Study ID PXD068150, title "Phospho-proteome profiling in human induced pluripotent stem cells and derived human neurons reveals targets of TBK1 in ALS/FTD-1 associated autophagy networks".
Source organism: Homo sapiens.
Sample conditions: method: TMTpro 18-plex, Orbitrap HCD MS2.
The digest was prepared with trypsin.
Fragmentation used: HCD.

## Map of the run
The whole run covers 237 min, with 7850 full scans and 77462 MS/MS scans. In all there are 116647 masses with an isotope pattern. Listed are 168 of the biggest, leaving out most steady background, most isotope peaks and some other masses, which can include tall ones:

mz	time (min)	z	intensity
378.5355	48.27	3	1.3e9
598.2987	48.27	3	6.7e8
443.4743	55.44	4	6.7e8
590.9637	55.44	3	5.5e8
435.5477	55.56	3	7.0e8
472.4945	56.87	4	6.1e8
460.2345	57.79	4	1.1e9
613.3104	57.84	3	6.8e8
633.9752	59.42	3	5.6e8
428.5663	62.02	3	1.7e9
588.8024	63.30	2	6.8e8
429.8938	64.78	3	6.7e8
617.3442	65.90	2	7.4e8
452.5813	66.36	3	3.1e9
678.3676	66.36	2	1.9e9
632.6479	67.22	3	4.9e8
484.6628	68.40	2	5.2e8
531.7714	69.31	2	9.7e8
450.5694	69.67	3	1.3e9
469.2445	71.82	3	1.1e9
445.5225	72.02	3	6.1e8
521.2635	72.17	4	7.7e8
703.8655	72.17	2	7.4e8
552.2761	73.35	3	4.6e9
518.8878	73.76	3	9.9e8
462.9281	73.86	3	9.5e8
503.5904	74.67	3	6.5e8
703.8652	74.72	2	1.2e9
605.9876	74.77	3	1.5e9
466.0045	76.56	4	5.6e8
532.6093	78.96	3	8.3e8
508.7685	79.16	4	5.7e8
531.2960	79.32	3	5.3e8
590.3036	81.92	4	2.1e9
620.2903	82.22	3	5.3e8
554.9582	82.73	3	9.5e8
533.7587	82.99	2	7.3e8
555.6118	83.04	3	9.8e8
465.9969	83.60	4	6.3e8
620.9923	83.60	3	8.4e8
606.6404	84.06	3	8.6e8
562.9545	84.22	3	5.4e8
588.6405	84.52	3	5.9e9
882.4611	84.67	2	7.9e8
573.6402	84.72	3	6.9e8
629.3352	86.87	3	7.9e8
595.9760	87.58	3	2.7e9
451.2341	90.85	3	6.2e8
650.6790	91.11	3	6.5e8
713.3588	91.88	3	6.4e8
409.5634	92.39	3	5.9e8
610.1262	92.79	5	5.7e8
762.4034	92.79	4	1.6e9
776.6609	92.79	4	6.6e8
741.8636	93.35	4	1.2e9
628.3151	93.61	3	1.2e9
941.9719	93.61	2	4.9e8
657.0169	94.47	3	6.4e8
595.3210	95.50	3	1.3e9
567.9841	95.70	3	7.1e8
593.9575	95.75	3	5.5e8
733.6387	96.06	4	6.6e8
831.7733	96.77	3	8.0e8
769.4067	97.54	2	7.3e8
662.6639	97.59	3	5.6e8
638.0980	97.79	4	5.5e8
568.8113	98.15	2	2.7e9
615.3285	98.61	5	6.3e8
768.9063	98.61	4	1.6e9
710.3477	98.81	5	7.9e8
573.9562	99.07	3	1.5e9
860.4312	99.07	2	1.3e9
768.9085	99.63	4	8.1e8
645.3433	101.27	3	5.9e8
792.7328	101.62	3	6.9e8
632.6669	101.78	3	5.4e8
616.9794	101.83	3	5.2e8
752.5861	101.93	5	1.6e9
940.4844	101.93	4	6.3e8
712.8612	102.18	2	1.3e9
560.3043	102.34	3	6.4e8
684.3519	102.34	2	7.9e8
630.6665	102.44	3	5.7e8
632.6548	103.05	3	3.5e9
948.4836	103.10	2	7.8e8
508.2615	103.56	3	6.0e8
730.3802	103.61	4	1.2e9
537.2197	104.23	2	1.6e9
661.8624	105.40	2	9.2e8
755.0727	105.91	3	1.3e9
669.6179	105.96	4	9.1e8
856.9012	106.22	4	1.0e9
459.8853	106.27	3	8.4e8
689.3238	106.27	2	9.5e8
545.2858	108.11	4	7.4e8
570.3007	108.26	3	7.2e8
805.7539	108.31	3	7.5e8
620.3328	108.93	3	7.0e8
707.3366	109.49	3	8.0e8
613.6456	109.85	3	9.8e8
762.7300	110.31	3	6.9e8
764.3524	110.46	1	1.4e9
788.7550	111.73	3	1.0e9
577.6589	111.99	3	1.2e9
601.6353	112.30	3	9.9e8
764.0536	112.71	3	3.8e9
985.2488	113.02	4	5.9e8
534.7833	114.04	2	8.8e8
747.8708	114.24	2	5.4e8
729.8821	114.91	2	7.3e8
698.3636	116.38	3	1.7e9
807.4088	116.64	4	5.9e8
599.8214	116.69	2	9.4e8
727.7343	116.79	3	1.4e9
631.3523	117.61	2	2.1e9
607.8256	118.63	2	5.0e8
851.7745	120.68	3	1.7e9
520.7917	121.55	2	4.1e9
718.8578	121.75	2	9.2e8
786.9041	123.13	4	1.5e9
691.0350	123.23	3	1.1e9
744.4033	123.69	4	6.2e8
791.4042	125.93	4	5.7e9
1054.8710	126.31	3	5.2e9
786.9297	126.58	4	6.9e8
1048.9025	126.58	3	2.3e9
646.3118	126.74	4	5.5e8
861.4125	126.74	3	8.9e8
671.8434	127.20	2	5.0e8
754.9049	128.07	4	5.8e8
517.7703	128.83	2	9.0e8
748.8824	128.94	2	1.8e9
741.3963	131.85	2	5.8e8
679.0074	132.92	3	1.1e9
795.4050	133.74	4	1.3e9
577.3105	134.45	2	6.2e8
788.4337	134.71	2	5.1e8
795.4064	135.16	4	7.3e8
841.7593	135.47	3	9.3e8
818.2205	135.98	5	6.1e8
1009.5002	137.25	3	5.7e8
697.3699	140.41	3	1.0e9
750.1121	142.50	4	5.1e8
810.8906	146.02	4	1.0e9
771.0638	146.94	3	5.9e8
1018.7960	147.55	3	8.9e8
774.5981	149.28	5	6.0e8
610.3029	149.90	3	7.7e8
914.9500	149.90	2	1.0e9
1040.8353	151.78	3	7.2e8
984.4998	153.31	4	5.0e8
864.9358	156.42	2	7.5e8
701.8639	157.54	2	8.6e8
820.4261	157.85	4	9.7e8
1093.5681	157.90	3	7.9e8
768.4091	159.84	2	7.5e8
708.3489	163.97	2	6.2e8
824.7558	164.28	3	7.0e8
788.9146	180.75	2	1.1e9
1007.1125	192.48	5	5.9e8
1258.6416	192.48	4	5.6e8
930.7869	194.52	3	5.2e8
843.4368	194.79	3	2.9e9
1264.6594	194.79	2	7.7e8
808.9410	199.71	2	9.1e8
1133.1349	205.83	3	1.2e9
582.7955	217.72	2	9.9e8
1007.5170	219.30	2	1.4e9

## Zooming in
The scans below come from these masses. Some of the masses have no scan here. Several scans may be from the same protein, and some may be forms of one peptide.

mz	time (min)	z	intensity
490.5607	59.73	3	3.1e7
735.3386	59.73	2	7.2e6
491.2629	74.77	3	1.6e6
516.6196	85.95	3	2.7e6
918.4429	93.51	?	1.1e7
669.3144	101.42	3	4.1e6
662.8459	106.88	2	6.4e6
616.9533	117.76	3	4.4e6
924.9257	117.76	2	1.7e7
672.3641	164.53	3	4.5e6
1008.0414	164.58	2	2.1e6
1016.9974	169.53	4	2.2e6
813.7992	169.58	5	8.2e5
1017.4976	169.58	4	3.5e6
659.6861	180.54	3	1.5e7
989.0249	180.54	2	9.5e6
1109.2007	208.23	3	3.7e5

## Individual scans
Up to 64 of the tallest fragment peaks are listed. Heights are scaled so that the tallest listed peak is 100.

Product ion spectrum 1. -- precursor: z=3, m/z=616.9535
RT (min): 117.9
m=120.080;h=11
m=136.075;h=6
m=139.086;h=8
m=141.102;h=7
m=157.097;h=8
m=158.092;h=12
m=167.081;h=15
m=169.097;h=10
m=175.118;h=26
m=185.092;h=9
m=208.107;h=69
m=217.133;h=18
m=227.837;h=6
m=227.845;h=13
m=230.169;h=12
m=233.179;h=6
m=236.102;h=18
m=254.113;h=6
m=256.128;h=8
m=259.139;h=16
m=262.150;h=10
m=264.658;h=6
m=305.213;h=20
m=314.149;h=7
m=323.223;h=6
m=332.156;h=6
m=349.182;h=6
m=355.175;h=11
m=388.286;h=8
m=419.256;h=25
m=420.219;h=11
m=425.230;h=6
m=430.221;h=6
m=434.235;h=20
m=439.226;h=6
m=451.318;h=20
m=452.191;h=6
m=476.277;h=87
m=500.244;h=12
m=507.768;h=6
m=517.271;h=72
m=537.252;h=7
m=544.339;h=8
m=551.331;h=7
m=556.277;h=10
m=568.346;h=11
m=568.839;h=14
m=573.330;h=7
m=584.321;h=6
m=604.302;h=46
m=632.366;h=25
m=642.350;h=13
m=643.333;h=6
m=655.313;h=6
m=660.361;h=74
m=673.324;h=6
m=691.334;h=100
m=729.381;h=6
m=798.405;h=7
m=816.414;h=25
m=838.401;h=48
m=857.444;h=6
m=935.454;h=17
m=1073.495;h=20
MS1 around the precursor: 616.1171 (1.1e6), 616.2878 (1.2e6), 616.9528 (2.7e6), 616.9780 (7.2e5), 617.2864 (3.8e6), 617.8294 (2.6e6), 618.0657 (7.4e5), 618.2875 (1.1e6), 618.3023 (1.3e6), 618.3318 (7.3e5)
Fragment annotation: 120.080 (imm F) | 141.102 (int(PA-CO)) | 157.097 (int(PS-CO)) | 158.092 (y1-NH3) | 167.081 (int(PS-H2O)) | 169.097 (int(PA)) | 175.118 (y1) | 185.092 (int(PS)) | 256.128 (int(SPA)) | 259.139 (y5++) | 262.150 (y2) | 305.213 (whole tag) | 332.156 (y3-NH3) | 349.182 (y3) | 419.256 (b1) | 420.219 (y4) | 476.277 (b2) | 500.244 (y5-NH3) | 517.271 (y5) | 573.330 (b3) | 604.302 (y6) | 632.366 (a4) | 642.350 (b4-H2O) | 643.333 (b4-NH3) | 660.361 (b4) | 673.324 (y7-H2O) | 691.334 (y7) | 729.381 (b5-H2O) | 816.414 (b6-H3PO4) | 838.401 (y8) | 935.454 (y9)
Sequence: (tmtpro)-NGPSSS(ph)PFSSPASSR
How sure: probable
Next best: (tmtpro)-NGPSS(ph)SPFSSPASSR, outside chance
The site of the modification is ambiguous.
Protein: Nuclear envelope pore membrane protein POM 121 (POM121, Q96HA1) (or a close relative)

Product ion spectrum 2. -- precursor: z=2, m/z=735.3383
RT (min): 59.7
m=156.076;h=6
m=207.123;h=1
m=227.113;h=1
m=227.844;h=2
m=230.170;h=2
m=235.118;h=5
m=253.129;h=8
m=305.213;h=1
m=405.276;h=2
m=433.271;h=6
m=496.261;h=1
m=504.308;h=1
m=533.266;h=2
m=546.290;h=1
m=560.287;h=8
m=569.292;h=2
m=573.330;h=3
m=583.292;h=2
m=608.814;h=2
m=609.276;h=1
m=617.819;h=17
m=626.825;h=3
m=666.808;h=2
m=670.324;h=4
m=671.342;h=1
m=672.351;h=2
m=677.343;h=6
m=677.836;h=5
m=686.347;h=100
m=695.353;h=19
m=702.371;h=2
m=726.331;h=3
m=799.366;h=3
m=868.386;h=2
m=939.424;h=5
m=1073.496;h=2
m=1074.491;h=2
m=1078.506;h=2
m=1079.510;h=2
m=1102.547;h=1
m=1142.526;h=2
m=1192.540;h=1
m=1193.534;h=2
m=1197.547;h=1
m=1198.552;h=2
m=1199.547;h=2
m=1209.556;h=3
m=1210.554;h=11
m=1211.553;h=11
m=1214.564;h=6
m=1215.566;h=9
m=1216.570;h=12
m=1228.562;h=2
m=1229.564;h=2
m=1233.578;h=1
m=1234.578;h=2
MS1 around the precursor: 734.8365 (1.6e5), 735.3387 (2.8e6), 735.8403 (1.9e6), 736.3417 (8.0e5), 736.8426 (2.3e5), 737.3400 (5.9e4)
Fragment annotation: 156.076 (y1) | 235.118 (y2-H2O) | 253.129 (y2) | 305.213 (whole tag) | 405.276 (a1) | 433.271 (b1) | 496.261 (y4) | 504.308 (b2) | 560.287 (b8-H3PO4++) | 573.330 (b3-H3PO4) | 583.292 (y5) | 608.814 (b9-H3PO4++) | 609.276 (b8++) | 670.324 (y6) | 686.347 (precursor-H3PO4++) | 702.371 (b4-H3PO4) | 726.331 (precursor-H2O++) | 799.366 (y7) | 868.386 (y8-H3PO4) | 939.424 (y9-H3PO4)
Sequence: (tmtpro)-QAS(ph)ESSSRPH
How sure: secure
Protein: Uridine-cytidine kinase 2 (UCK2, Q9BZX2)

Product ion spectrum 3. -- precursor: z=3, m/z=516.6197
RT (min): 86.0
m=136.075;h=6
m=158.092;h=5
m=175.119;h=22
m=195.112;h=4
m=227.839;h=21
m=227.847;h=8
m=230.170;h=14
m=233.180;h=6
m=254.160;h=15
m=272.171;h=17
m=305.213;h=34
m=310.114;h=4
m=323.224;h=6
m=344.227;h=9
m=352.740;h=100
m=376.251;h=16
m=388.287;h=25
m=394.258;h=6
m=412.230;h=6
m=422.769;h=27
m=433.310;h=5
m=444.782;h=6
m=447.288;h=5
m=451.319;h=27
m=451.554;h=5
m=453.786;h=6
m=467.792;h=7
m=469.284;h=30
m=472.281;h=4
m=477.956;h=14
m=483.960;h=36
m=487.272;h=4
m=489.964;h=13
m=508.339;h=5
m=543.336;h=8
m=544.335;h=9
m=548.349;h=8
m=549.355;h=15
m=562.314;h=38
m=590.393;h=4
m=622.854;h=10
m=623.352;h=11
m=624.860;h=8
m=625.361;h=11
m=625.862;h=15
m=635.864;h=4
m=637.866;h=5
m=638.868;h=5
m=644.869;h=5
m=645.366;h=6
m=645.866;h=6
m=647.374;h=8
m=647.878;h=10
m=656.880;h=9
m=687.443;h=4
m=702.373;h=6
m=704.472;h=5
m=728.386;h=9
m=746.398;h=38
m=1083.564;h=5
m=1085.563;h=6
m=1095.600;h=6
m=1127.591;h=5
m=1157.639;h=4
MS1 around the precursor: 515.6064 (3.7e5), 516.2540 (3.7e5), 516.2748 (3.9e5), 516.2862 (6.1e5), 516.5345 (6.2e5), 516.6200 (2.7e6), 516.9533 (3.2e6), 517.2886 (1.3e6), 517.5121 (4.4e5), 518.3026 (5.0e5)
Fragment annotation: 305.213 (whole tag) | 344.227 (y3-NH3++) | 352.740 (y3++) | 376.251 (b1) | 394.258 (y4-H3PO4++) | 433.310 (y1-H2O) | 444.782 (y5-H3PO4++) | 447.288 (b2) | 451.319 (y1) | 483.960 (precursor-H3PO4+++) | 562.314 (b3) | 590.393 (y2-NH3) | 687.443 (y3-NH3) | 704.472 (y3) | 746.398 (b5-H3PO4)
Sequence: (tmtpro)-AADTT(ph)PRK(tmtpro)
How sure: secure
Protein: Nuclear envelope pore membrane protein POM 121 (POM121, Q96HA1) (or a close relative)

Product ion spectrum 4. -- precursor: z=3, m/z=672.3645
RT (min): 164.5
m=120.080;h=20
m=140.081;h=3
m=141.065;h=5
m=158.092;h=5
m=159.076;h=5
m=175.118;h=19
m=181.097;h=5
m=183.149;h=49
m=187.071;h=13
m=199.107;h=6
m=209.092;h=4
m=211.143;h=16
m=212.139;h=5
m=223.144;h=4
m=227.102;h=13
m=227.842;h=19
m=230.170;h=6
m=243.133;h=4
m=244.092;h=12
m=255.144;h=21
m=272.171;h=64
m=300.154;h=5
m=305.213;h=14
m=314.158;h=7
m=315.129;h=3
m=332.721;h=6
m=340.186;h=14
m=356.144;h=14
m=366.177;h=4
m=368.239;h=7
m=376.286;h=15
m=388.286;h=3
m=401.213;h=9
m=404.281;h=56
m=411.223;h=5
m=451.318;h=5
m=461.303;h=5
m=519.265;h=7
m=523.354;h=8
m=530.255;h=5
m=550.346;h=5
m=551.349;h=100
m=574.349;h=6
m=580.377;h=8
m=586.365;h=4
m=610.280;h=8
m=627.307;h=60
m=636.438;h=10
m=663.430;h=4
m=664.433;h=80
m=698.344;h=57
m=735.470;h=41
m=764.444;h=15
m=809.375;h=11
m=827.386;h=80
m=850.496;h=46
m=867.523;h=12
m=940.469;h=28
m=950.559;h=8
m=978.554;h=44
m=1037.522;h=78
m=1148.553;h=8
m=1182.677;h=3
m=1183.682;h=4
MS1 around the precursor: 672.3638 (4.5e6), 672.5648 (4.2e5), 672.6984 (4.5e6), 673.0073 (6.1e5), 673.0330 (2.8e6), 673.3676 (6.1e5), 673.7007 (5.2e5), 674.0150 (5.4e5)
Fragment annotation: 120.080 (imm F) | 158.092 (y1-NH3) | 159.076 (int(AD-CO)) | 175.118 (y1) | 183.149 (int(PI-CO)) | 187.071 (int(AD)) | 199.107 (int(PE-CO)) | 209.092 (int(PE-H2O)) | 211.143 (int(PI)) | 227.102 (int(PE)) | 243.133 (int(IE)) | 244.092 (int(DQ)) | 255.144 (y2-NH3) | 272.171 (y2) | 300.154 (int(LAD)) | 305.213 (whole tag) | 314.158 (y5++) | 315.129 (int(ADQ)) | 340.186 (int(PIE)) | 356.144 (int(PEE)) | 376.286 (a1) | 401.213 (y3) | 404.281 (b1) | 411.223 (int(PIEA)) | 519.265 (y9++) | 523.354 (a2) | 530.255 (y4) | 551.349 (b2) | 610.280 (y5-NH3) | 627.307 (y5) | 636.438 (a3) | 664.433 (b3) | 698.344 (y6) | 735.470 (b4) | 809.375 (y7-H2O) | 827.386 (y7) | 850.496 (b5) | 940.469 (y8) | 950.559 (a6) | 978.554 (b6) | 1037.522 (y9) | 1148.553 (y10-NH3)
Sequence: (tmtpro)-VFLADQPIEAPEEPR
How sure: secure
Protein: Utrophin (UTRN, P46939)

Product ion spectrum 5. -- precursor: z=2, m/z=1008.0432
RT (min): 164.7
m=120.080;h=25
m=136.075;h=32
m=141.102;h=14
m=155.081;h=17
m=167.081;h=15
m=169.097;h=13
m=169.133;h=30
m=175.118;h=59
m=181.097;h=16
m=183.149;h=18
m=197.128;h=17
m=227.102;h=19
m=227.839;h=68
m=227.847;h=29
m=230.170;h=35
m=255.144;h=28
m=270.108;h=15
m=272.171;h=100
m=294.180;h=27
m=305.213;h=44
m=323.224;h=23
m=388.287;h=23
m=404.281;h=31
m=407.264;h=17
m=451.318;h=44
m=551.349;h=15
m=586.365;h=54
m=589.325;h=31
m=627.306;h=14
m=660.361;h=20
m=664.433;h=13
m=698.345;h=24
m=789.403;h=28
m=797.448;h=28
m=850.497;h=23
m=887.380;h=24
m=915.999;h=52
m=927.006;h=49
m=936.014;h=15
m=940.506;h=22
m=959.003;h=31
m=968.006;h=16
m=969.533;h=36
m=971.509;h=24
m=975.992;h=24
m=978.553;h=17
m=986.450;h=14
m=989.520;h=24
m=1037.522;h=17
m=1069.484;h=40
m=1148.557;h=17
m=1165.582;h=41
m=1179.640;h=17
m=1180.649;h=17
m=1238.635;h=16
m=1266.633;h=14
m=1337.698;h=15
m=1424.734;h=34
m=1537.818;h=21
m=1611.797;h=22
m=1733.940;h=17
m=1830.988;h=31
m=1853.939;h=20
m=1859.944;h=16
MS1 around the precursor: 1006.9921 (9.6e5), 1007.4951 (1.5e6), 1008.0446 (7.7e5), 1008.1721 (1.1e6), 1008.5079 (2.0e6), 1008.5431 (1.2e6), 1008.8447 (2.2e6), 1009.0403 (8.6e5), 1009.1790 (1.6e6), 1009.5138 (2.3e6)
Same neutral mass as scan 4, in a different charge state and at about the same time. Shared peaks include that scan's b3, b5, b6, y1, y2, y5, y6 and y9.
Fragment annotation: 120.080 (imm F) | 175.118 (y1) | 255.144 (y2-NH3) | 272.171 (y2) | 305.213 (whole tag) | 404.281 (b1) | 551.349 (b2) | 627.306 (y5) | 664.433 (b3) | 698.345 (y6) | 850.497 (b5) | 978.553 (b6) | 1037.522 (y9) | 1148.557 (y10-NH3) | 1165.582 (y10) | 1611.797 (y14)
Sequence: (tmtpro)-VFLADQPIEAPEEPR
How sure: secure
Protein: Utrophin (UTRN, P46939)

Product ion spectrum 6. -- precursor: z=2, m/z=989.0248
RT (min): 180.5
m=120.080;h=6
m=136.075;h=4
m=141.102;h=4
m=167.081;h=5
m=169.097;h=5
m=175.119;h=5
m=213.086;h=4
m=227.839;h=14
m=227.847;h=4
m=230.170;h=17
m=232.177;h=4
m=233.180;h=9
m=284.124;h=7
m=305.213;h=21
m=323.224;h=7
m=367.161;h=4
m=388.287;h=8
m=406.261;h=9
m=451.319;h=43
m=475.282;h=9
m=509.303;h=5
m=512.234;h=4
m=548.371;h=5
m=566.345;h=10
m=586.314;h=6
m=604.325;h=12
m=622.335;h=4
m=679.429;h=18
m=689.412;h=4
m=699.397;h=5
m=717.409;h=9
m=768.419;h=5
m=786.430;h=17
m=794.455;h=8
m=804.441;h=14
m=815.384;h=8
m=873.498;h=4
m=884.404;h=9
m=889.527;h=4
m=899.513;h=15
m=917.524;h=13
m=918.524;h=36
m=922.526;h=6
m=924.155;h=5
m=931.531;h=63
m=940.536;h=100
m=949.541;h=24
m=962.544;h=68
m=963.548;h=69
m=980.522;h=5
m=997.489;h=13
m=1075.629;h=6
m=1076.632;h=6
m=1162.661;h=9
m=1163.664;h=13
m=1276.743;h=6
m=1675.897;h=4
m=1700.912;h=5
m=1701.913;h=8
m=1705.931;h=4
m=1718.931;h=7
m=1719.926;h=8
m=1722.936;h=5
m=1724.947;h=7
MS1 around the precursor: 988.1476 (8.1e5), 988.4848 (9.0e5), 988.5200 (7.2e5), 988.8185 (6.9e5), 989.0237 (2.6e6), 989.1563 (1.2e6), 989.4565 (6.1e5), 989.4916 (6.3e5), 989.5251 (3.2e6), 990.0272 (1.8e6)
Fragment annotation: 284.124 (int(PAD)) | 305.213 (whole tag) | 406.261 (b1) | 451.319 (y1) | 475.282 (b2-H3PO4) | 512.234 (int(PADLD)) | 566.345 (y2) | 604.325 (b3-H3PO4) | 679.429 (y3) | 717.409 (b4-H3PO4) | 794.455 (y4) | 804.441 (b5-H3PO4) | 815.384 (b4) | 884.404 (b5-H2O) | 917.524 (b6-H3PO4) | 962.544 (y6) | 963.548 (y6 M+1) | 997.489 (b6-H2O) | 1075.629 (y7) | 1076.632 (y7 M+1) | 1162.661 (y8)
Sequence: (tmtpro)-TS(ph)EISIPADLDK(tmtpro)
How sure: secure
Protein: Utrophin (UTRN, P46939)

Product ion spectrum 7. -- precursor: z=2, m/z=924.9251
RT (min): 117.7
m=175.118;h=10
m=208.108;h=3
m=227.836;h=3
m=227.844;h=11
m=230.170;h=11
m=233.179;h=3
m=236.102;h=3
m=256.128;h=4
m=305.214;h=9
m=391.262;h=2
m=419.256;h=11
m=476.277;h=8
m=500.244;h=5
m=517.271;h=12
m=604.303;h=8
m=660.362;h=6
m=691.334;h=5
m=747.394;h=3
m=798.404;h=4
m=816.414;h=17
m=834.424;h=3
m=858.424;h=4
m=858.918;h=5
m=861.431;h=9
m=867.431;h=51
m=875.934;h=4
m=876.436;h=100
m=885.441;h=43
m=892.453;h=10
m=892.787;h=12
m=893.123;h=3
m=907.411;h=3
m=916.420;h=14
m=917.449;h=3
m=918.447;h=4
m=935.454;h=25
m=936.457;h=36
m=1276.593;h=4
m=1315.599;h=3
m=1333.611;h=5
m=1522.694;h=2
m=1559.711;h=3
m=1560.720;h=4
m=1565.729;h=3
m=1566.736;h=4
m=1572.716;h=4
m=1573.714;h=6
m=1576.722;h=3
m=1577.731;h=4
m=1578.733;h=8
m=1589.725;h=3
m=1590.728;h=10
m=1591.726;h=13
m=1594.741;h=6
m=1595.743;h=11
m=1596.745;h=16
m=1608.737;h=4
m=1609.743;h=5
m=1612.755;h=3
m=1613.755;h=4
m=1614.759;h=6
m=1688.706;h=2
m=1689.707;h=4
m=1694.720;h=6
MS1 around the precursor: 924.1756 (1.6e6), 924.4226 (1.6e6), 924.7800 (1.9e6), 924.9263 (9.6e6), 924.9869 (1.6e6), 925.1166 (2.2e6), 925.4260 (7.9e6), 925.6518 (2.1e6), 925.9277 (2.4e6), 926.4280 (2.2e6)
Same neutral mass as scan 1, at another charge and at about the same time. The peaks in common include scan 1's b1, b2, b4, y1, y5, y6, y7 and y9.
Fragment annotation: 175.118 (y1) | 256.128 (int(SPA)) | 305.214 (whole tag) | 391.262 (a1) | 419.256 (b1) | 476.277 (b2) | 500.244 (y5-NH3) | 517.271 (y5) | 604.303 (y6) | 660.362 (b4) | 691.334 (y7) | 747.394 (b5) | 816.414 (b6-H3PO4) | 875.934 (precursor-H3PO4++) | 917.449 (y9-H2O) | 935.454 (y9)
Sequence: (tmtpro)-NGPSSS(ph)PFSSPASSR
How sure: secure
Protein: Nuclear envelope pore membrane protein POM 121 (POM121, Q96HA1) (or a close relative)

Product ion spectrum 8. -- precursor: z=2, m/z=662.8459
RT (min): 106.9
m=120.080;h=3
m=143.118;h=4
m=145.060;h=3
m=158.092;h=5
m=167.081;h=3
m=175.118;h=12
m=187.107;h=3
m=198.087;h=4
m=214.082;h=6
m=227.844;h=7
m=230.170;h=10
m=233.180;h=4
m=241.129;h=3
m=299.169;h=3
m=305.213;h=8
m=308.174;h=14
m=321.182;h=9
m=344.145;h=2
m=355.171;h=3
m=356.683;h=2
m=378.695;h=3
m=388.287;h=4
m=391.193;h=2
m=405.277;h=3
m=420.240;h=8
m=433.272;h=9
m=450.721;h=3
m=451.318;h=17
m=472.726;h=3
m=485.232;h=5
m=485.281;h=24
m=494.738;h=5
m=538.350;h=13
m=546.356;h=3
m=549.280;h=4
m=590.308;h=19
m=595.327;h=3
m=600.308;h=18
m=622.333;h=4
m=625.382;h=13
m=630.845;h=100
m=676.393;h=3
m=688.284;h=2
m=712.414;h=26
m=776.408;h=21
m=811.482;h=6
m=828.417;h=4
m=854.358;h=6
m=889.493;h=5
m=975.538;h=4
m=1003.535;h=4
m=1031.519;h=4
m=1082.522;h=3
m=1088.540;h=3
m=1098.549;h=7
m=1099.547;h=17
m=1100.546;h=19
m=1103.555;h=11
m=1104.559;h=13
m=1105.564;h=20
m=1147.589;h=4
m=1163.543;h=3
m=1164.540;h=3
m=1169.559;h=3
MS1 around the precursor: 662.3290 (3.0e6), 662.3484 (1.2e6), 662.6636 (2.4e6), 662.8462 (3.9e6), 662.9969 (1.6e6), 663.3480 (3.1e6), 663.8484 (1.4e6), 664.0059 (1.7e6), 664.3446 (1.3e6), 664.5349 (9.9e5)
Fragment annotation: 158.092 (y1-NH3) | 175.118 (y1) | 305.213 (whole tag) | 405.277 (a1) | 433.272 (b1) | 485.281 (y4-CH4SO) | 546.356 (b2) | 549.280 (y4) | 600.308 (y5-CH4SO) | 630.845 (precursor-CH4SO++) | 776.408 (b4) | 828.417 (y7-CH4SO) | 889.493 (b5) | 975.538 (a6) | 1003.535 (b6)
Sequence: (tmtpro)-QLDDLNM(ox)R
How sure: probable
Protein: Utrophin (UTRN, P46939)

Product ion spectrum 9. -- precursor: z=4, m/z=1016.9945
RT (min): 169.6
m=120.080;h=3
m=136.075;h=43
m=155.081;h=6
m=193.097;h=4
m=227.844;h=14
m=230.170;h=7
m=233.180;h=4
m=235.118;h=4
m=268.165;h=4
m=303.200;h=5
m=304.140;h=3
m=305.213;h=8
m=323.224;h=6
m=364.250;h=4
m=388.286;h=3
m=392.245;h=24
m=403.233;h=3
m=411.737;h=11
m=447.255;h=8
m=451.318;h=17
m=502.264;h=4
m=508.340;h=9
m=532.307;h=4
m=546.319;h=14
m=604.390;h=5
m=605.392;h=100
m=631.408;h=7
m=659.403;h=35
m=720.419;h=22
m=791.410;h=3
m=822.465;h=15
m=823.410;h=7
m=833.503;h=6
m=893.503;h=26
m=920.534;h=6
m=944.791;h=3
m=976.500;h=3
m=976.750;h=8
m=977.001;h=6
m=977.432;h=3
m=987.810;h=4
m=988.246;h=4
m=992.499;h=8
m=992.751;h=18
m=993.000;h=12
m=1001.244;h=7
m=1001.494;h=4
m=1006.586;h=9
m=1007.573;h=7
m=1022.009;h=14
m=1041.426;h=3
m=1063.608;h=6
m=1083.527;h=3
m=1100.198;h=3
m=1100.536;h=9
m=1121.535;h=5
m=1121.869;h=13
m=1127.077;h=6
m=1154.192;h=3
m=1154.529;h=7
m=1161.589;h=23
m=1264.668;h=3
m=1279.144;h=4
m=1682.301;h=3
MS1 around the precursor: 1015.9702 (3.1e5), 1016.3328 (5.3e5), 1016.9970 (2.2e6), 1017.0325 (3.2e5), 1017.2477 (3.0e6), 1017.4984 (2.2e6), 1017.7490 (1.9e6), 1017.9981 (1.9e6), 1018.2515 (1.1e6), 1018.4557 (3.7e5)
Fragment annotation: 136.075 (imm Y) | 155.081 (int(PG)) | 235.118 (int(PH)) | 268.165 (int(PGL)) | 303.200 (y3++) | 305.213 (whole tag) | 364.250 (a1) | 392.245 (b1) | 451.318 (y1) | 502.264 (int(PGLYA)) | 508.340 (y2) | 546.319 (b3) | 605.392 (y3) | 631.408 (a4) | 659.403 (b4) | 720.419 (y4) | 791.410 (y12-CH4SO++) | 822.465 (b5) | 823.410 (y12++) | 833.503 (y5) | 893.503 (b6) | 920.534 (y6) | 992.499 (precursor-H3PO4++++) | 992.751 (precursor-H3PO4++++ M+1) | 993.000 (precursor-H3PO4++++ M+2) | 1006.586 (b7) | 1007.573 (y7) | 1022.009 (b15++) | 1063.608 (b8) | 1127.077 (b17++) | 1154.192 (b27+++) | 1154.529 (b27+++ M+1) | 1161.589 (b18-H3PO4++) | 1264.668 (y9)
Sequence: (tmtpro)-SPGLYAIGYEEC(cam)IERPLS(ph)PHM(ox)EQSSLDPGK(tmtpro)
How sure: secure
Protein: Myb/SANT-like DNA-binding domain-containing protein 2 (MSANTD2, Q6P1R3)

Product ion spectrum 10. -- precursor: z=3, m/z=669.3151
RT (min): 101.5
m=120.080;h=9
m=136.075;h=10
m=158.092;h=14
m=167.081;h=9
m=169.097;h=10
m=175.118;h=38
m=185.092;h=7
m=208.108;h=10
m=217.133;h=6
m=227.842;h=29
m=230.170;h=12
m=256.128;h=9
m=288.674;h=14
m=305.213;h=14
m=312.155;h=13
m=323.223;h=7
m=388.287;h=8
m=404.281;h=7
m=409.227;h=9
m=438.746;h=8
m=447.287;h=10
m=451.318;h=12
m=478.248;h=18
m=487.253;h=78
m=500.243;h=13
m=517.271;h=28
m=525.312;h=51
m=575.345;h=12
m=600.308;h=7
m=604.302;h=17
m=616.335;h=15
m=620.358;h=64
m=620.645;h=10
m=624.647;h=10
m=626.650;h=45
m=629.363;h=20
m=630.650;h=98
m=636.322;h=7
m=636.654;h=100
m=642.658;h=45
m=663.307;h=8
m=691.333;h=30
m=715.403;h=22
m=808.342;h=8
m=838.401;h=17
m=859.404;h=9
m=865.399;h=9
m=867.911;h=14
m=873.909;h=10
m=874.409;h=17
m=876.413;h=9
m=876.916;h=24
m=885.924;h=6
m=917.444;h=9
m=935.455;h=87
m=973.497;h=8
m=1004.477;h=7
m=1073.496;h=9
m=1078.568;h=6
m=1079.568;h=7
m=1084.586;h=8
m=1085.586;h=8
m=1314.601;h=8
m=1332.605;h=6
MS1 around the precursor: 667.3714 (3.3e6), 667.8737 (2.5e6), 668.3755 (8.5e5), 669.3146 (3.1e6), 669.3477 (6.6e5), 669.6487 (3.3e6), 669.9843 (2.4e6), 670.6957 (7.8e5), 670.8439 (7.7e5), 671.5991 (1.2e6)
Against scan 1, this peptide measures about 157.08 Da heavier. The peaks in common include scan 1's y1, y5, y6, y7, y8 and y9.
Fragment annotation: 120.080 (imm F) | 158.092 (y1-NH3) | 175.118 (y1) | 256.128 (int(SPA)) | 288.674 (b2++) | 305.213 (whole tag) | 487.253 (b7-H3PO4++) | 500.243 (y5-NH3) | 517.271 (y5) | 604.302 (y6) | 616.335 (b3-NH3) | 636.654 (precursor-H3PO4+++) | 663.307 (precursor-H2O+++) | 691.333 (y7) | 838.401 (y8) | 917.444 (y9-H2O) | 935.455 (y9) | 973.497 (b7-H3PO4) | 1004.477 (y10-H2O) | 1332.605 (y14-H3PO4)
Sequence: (tmtpro)-RN(deam)GPS(ph)SSPFSSPASSR
How sure: probable
Protein: Nuclear envelope pore membrane protein POM 121 (POM121, Q96HA1) (or a close relative)

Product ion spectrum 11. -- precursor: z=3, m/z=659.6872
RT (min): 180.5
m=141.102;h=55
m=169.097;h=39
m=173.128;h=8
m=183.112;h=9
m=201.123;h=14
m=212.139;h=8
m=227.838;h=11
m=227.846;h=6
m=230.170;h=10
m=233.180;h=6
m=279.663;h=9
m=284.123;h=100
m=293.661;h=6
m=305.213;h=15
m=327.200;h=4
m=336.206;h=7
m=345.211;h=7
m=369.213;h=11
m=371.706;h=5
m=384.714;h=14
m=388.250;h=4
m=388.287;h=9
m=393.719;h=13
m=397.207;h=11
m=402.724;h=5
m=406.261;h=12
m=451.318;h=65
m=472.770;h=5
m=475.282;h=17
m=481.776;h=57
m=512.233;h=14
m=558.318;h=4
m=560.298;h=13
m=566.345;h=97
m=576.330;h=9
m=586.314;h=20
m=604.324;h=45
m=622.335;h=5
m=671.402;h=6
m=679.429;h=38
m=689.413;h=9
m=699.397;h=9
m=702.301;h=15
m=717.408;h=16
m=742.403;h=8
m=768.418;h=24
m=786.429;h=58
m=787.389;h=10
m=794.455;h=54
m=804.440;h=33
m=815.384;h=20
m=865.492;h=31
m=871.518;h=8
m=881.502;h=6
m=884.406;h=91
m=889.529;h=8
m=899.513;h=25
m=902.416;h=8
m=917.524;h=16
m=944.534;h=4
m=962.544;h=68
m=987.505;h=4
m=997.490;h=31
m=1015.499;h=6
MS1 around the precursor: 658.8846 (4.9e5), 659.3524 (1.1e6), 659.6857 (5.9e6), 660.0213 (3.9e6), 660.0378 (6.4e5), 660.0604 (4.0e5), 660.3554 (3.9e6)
The same neutral mass as scan 6, in a different charge state and at about the same time. Shared peaks include scan 6's b1, b4, y1, y2, y3, y4 and y6.
Fragment annotation: 141.102 (int(PA-CO)) | 169.097 (int(PA)) | 173.128 (int(IS-CO)) | 183.112 (int(IS-H2O)) | 201.123 (int(IS)) | 284.123 (int(PAD)) | 305.213 (whole tag) | 369.213 (int(SIPA)) | 397.207 (int(IPAD)) | 406.261 (b1) | 451.318 (y1) | 472.770 (y6-H2O++) | 475.282 (b2-H3PO4) | 481.776 (y6++) | 512.233 (int(PADLD)) | 566.345 (y2) | 604.324 (b3-H3PO4) | 679.429 (y3) | 702.301 (b3) | 717.408 (b4-H3PO4) | 787.389 (a4) | 794.455 (y4) | 804.440 (b5-H3PO4) | 815.384 (b4) | 865.492 (y5) | 884.406 (b5-H2O) | 902.416 (b5) | 917.524 (b6-H3PO4) | 944.534 (y6-H2O) | 962.544 (y6) | 987.505 (a6) | 997.490 (b6-H2O) | 1015.499 (b6)
Sequence: (tmtpro)-TS(ph)EISIPADLDK(tmtpro)
How sure: probable
Protein: Utrophin (UTRN, P46939)

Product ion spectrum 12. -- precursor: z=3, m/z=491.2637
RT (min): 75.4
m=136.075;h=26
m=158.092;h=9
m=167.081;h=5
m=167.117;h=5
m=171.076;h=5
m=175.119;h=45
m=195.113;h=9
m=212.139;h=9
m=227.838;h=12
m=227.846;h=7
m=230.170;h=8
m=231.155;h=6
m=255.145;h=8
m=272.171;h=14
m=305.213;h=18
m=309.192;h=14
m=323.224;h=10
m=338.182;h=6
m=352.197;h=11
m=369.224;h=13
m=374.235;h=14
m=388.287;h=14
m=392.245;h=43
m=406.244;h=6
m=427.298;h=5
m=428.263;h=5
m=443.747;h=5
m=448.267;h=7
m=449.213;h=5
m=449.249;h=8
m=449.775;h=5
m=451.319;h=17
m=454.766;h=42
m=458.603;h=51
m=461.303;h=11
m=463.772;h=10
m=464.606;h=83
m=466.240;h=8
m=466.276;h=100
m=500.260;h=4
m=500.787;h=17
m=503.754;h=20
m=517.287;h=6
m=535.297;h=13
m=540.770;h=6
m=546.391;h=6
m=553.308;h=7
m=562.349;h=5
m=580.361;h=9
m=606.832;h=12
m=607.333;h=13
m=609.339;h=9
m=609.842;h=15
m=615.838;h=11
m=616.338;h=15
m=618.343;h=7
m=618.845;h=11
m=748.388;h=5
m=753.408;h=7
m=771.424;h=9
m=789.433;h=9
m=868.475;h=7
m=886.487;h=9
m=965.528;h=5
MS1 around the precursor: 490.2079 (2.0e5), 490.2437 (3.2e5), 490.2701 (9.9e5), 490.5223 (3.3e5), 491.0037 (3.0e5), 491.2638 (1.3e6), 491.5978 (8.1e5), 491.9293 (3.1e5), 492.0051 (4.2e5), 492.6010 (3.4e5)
Fragment annotation: 158.092 (y1-NH3) | 167.117 (int(PP-CO)) | 175.119 (y1) | 195.113 (int(PP)) | 255.145 (y2-NH3) | 272.171 (y2) | 305.213 (whole tag) | 352.197 (y3-NH3) | 369.224 (y3) | 443.747 (y8-NH3++) | 448.267 (y4-H2O) | 449.249 (y4-NH3) | 454.766 (b6-H3PO4++) | 458.603 (precursor-H3PO4+++) | 466.276 (y4) | 500.787 (y9++) | 503.754 (b6++) | 535.297 (y5-H2O) | 553.308 (y5) | 789.433 (y7-NH3) | 886.487 (y8-NH3)
Sequence: (tmtpro)-S(ph)PPPRSPPPR
How sure: favoured
Next best: (tmtpro)-SPPPRS(ph)PPPR, outside chance
The site of the modification is ambiguous.
Protein: Nuclear envelope pore membrane protein POM 121 (POM121, Q96HA1)

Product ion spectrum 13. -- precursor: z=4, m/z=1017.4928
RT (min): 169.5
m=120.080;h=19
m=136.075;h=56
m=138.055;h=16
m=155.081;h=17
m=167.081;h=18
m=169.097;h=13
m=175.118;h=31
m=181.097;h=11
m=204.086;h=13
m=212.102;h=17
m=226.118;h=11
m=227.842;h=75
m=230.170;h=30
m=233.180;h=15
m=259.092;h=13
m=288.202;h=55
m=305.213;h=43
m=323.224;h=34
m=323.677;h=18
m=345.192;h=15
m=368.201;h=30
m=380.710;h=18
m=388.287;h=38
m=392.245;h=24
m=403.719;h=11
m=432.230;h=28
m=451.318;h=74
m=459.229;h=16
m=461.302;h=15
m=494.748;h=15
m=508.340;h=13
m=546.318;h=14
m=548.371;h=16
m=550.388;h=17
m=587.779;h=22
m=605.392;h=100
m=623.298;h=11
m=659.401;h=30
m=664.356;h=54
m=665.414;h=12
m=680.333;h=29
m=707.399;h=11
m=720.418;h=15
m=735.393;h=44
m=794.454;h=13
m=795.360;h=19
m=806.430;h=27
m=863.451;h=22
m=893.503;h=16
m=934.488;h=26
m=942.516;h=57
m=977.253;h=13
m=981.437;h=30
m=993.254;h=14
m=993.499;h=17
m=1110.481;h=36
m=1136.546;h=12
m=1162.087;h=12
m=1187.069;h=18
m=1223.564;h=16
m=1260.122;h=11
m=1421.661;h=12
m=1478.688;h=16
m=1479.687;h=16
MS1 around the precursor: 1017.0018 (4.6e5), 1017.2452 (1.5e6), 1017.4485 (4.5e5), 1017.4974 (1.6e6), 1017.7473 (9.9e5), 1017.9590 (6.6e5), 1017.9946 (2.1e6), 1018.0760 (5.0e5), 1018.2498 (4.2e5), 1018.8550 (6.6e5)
Fragment annotation: 136.075 (imm Y) | 305.213 (whole tag) | 392.245 (b1) | 451.318 (y1) | 461.302 (a2) | 508.340 (y2) | 546.318 (b3) | 605.392 (y3) | 659.401 (b4) | 720.418 (y4) | 893.503 (b6)
Sequence: (tmtpro)-SPGLYAIGYEEC(cam)IERPLS(ph)PHM(ox)EQSSLDPGK(tmtpro) picked at isotope +2
How sure: uncertain
Next best: (tmtpro)-SPGLYAIGYEEC(cam)IERPLSPHM(ox)EQSS(ph)LDPGK(tmtpro) picked at isotope +2, outside chance; (tmtpro)-SPGLYAIGYEEC(cam)IERPLSPHM(ox)EQS(ph)SLDPGK(tmtpro) picked at isotope +2, outside chance; (tmtpro)-SPGLYAIGY(ph)EEC(cam)IERPLSPHM(ox)EQSSLDPGK(tmtpro) picked at isotope +2, outside chance
The site of the modification is ambiguous.
Protein: Myb/SANT-like DNA-binding domain-containing protein 2 (MSANTD2, Q6P1R3), if the peptide is right

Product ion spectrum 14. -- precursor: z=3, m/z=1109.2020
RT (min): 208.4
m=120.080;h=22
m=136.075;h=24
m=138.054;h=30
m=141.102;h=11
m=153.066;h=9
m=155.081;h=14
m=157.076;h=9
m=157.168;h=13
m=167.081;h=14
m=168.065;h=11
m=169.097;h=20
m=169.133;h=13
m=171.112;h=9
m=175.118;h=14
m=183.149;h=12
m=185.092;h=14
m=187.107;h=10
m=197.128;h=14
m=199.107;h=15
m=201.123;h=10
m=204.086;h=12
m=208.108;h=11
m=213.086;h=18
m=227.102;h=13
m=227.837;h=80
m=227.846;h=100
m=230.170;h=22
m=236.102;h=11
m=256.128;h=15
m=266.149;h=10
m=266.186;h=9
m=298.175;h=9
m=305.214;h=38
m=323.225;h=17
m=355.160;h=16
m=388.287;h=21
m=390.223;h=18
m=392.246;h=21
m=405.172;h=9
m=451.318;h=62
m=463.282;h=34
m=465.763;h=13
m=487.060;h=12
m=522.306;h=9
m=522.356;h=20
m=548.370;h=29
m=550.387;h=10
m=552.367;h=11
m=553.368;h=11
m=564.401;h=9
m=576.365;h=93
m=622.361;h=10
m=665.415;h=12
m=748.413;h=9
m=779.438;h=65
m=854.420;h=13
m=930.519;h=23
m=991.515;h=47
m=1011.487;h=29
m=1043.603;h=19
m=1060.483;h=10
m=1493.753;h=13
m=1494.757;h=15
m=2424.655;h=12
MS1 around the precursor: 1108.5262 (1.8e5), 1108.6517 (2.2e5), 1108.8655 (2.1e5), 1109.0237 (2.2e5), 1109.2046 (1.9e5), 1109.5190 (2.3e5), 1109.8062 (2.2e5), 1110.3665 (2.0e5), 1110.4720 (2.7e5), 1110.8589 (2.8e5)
Fragment annotation: 305.214 (whole tag) | 355.160 (int(PEQ)) | 390.223 (y4++) | 392.246 (b1) | 451.318 (y1) | 463.282 (b2) | 522.356 (y2) | 548.370 (a3) | 576.365 (b3) | 779.438 (y4) | 930.519 (b6) | 991.515 (y6) | 1043.603 (b7) | 1493.753 (b11-H2O) | 1494.757 (b11-H2O M+1)
Sequence: (tmtpro)-SAIPEQIISS(ph)TLSS(ph)PSSNAPDPC(cam)AK(tmtpro)
How sure: outside chance
Next best: (tmtpro)-SAIPEQIISS(ph)T(ph)LSSPSSNAPDPC(cam)AK(tmtpro), outside chance; (tmtpro)-SAIPEQIISST(ph)LSS(ph)PSSNAPDPC(cam)AK(tmtpro), outside chance; (tmtpro)-SAIPEQIIS(ph)STLSS(ph)PSSNAPDPC(cam)AK(tmtpro), outside chance
The site of the modification is ambiguous.
Protein: Nuclear envelope pore membrane protein POM 121 (POM121, Q96HA1) (or a close relative), if the peptide is right

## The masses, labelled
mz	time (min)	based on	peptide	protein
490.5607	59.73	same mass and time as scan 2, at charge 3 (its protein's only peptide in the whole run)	(tmtpro)-QAS(ph)ESSSRPH	UCK2 (rests on one peptide)
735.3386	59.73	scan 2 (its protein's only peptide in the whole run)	(tmtpro)-QAS(ph)ESSSRPH	UCK2 (rests on one peptide)
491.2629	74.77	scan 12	(tmtpro)-S(ph)PPPRSPPPR (site uncertain)	POM121
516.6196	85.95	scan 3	(tmtpro)-AADTT(ph)PRK(tmtpro)	POM121 (or a close relative)
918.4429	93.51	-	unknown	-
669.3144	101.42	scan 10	(tmtpro)-RN(deam)GPS(ph)SSPFSSPASSR	POM121 (or a close relative)
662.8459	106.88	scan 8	(tmtpro)-QLDDLNM(ox)R	UTRN
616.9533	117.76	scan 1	(tmtpro)-NGPSSS(ph)PFSSPASSR (site uncertain)	POM121 (or a close relative)
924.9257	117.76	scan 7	(tmtpro)-NGPSSS(ph)PFSSPASSR	POM121 (or a close relative)
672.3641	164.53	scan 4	(tmtpro)-VFLADQPIEAPEEPR	UTRN
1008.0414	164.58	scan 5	(tmtpro)-VFLADQPIEAPEEPR	UTRN
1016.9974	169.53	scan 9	(tmtpro)-SPGLYAIGYEEC(cam)IERPLS(ph)PHM(ox)EQSSLDPGK(tmtpro)	MSANTD2
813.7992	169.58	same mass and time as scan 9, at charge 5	(tmtpro)-SPGLYAIGYEEC(cam)IERPLS(ph)PHM(ox)EQSSLDPGK(tmtpro)	MSANTD2
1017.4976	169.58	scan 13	(tmtpro)-SPGLYAIGYEEC(cam)IERPLS(ph)PHM(ox)EQSSLDPGK(tmtpro) picked at isotope +2 (only a guess)	MSANTD2, if the peptide is right
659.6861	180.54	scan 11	(tmtpro)-TS(ph)EISIPADLDK(tmtpro)	UTRN
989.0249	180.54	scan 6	(tmtpro)-TS(ph)EISIPADLDK(tmtpro)	UTRN
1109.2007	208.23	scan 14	(tmtpro)-SAIPEQIISS(ph)TLSS(ph)PSSNAPDPC(cam)AK(tmtpro) (only a guess)	POM121 (or a close relative), if the peptide is right

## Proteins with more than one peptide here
- Scans 1, 3, 7, 10 and 12: 4 peptides of Nuclear envelope pore membrane protein POM 121 (POM121, Q96HA1). These scans cover residues 174-183, 429-444 and 481-488 of its 1249 residues. 3 of the peptides could also come from a close relative. Scan 14 may belong here too.
- Scans 4, 5, 6, 8 and 11: 3 peptides of Utrophin (UTRN, P46939). These scans cover residues 2222-2233, 2625-2639 and 2773-2780 of its 3433 residues.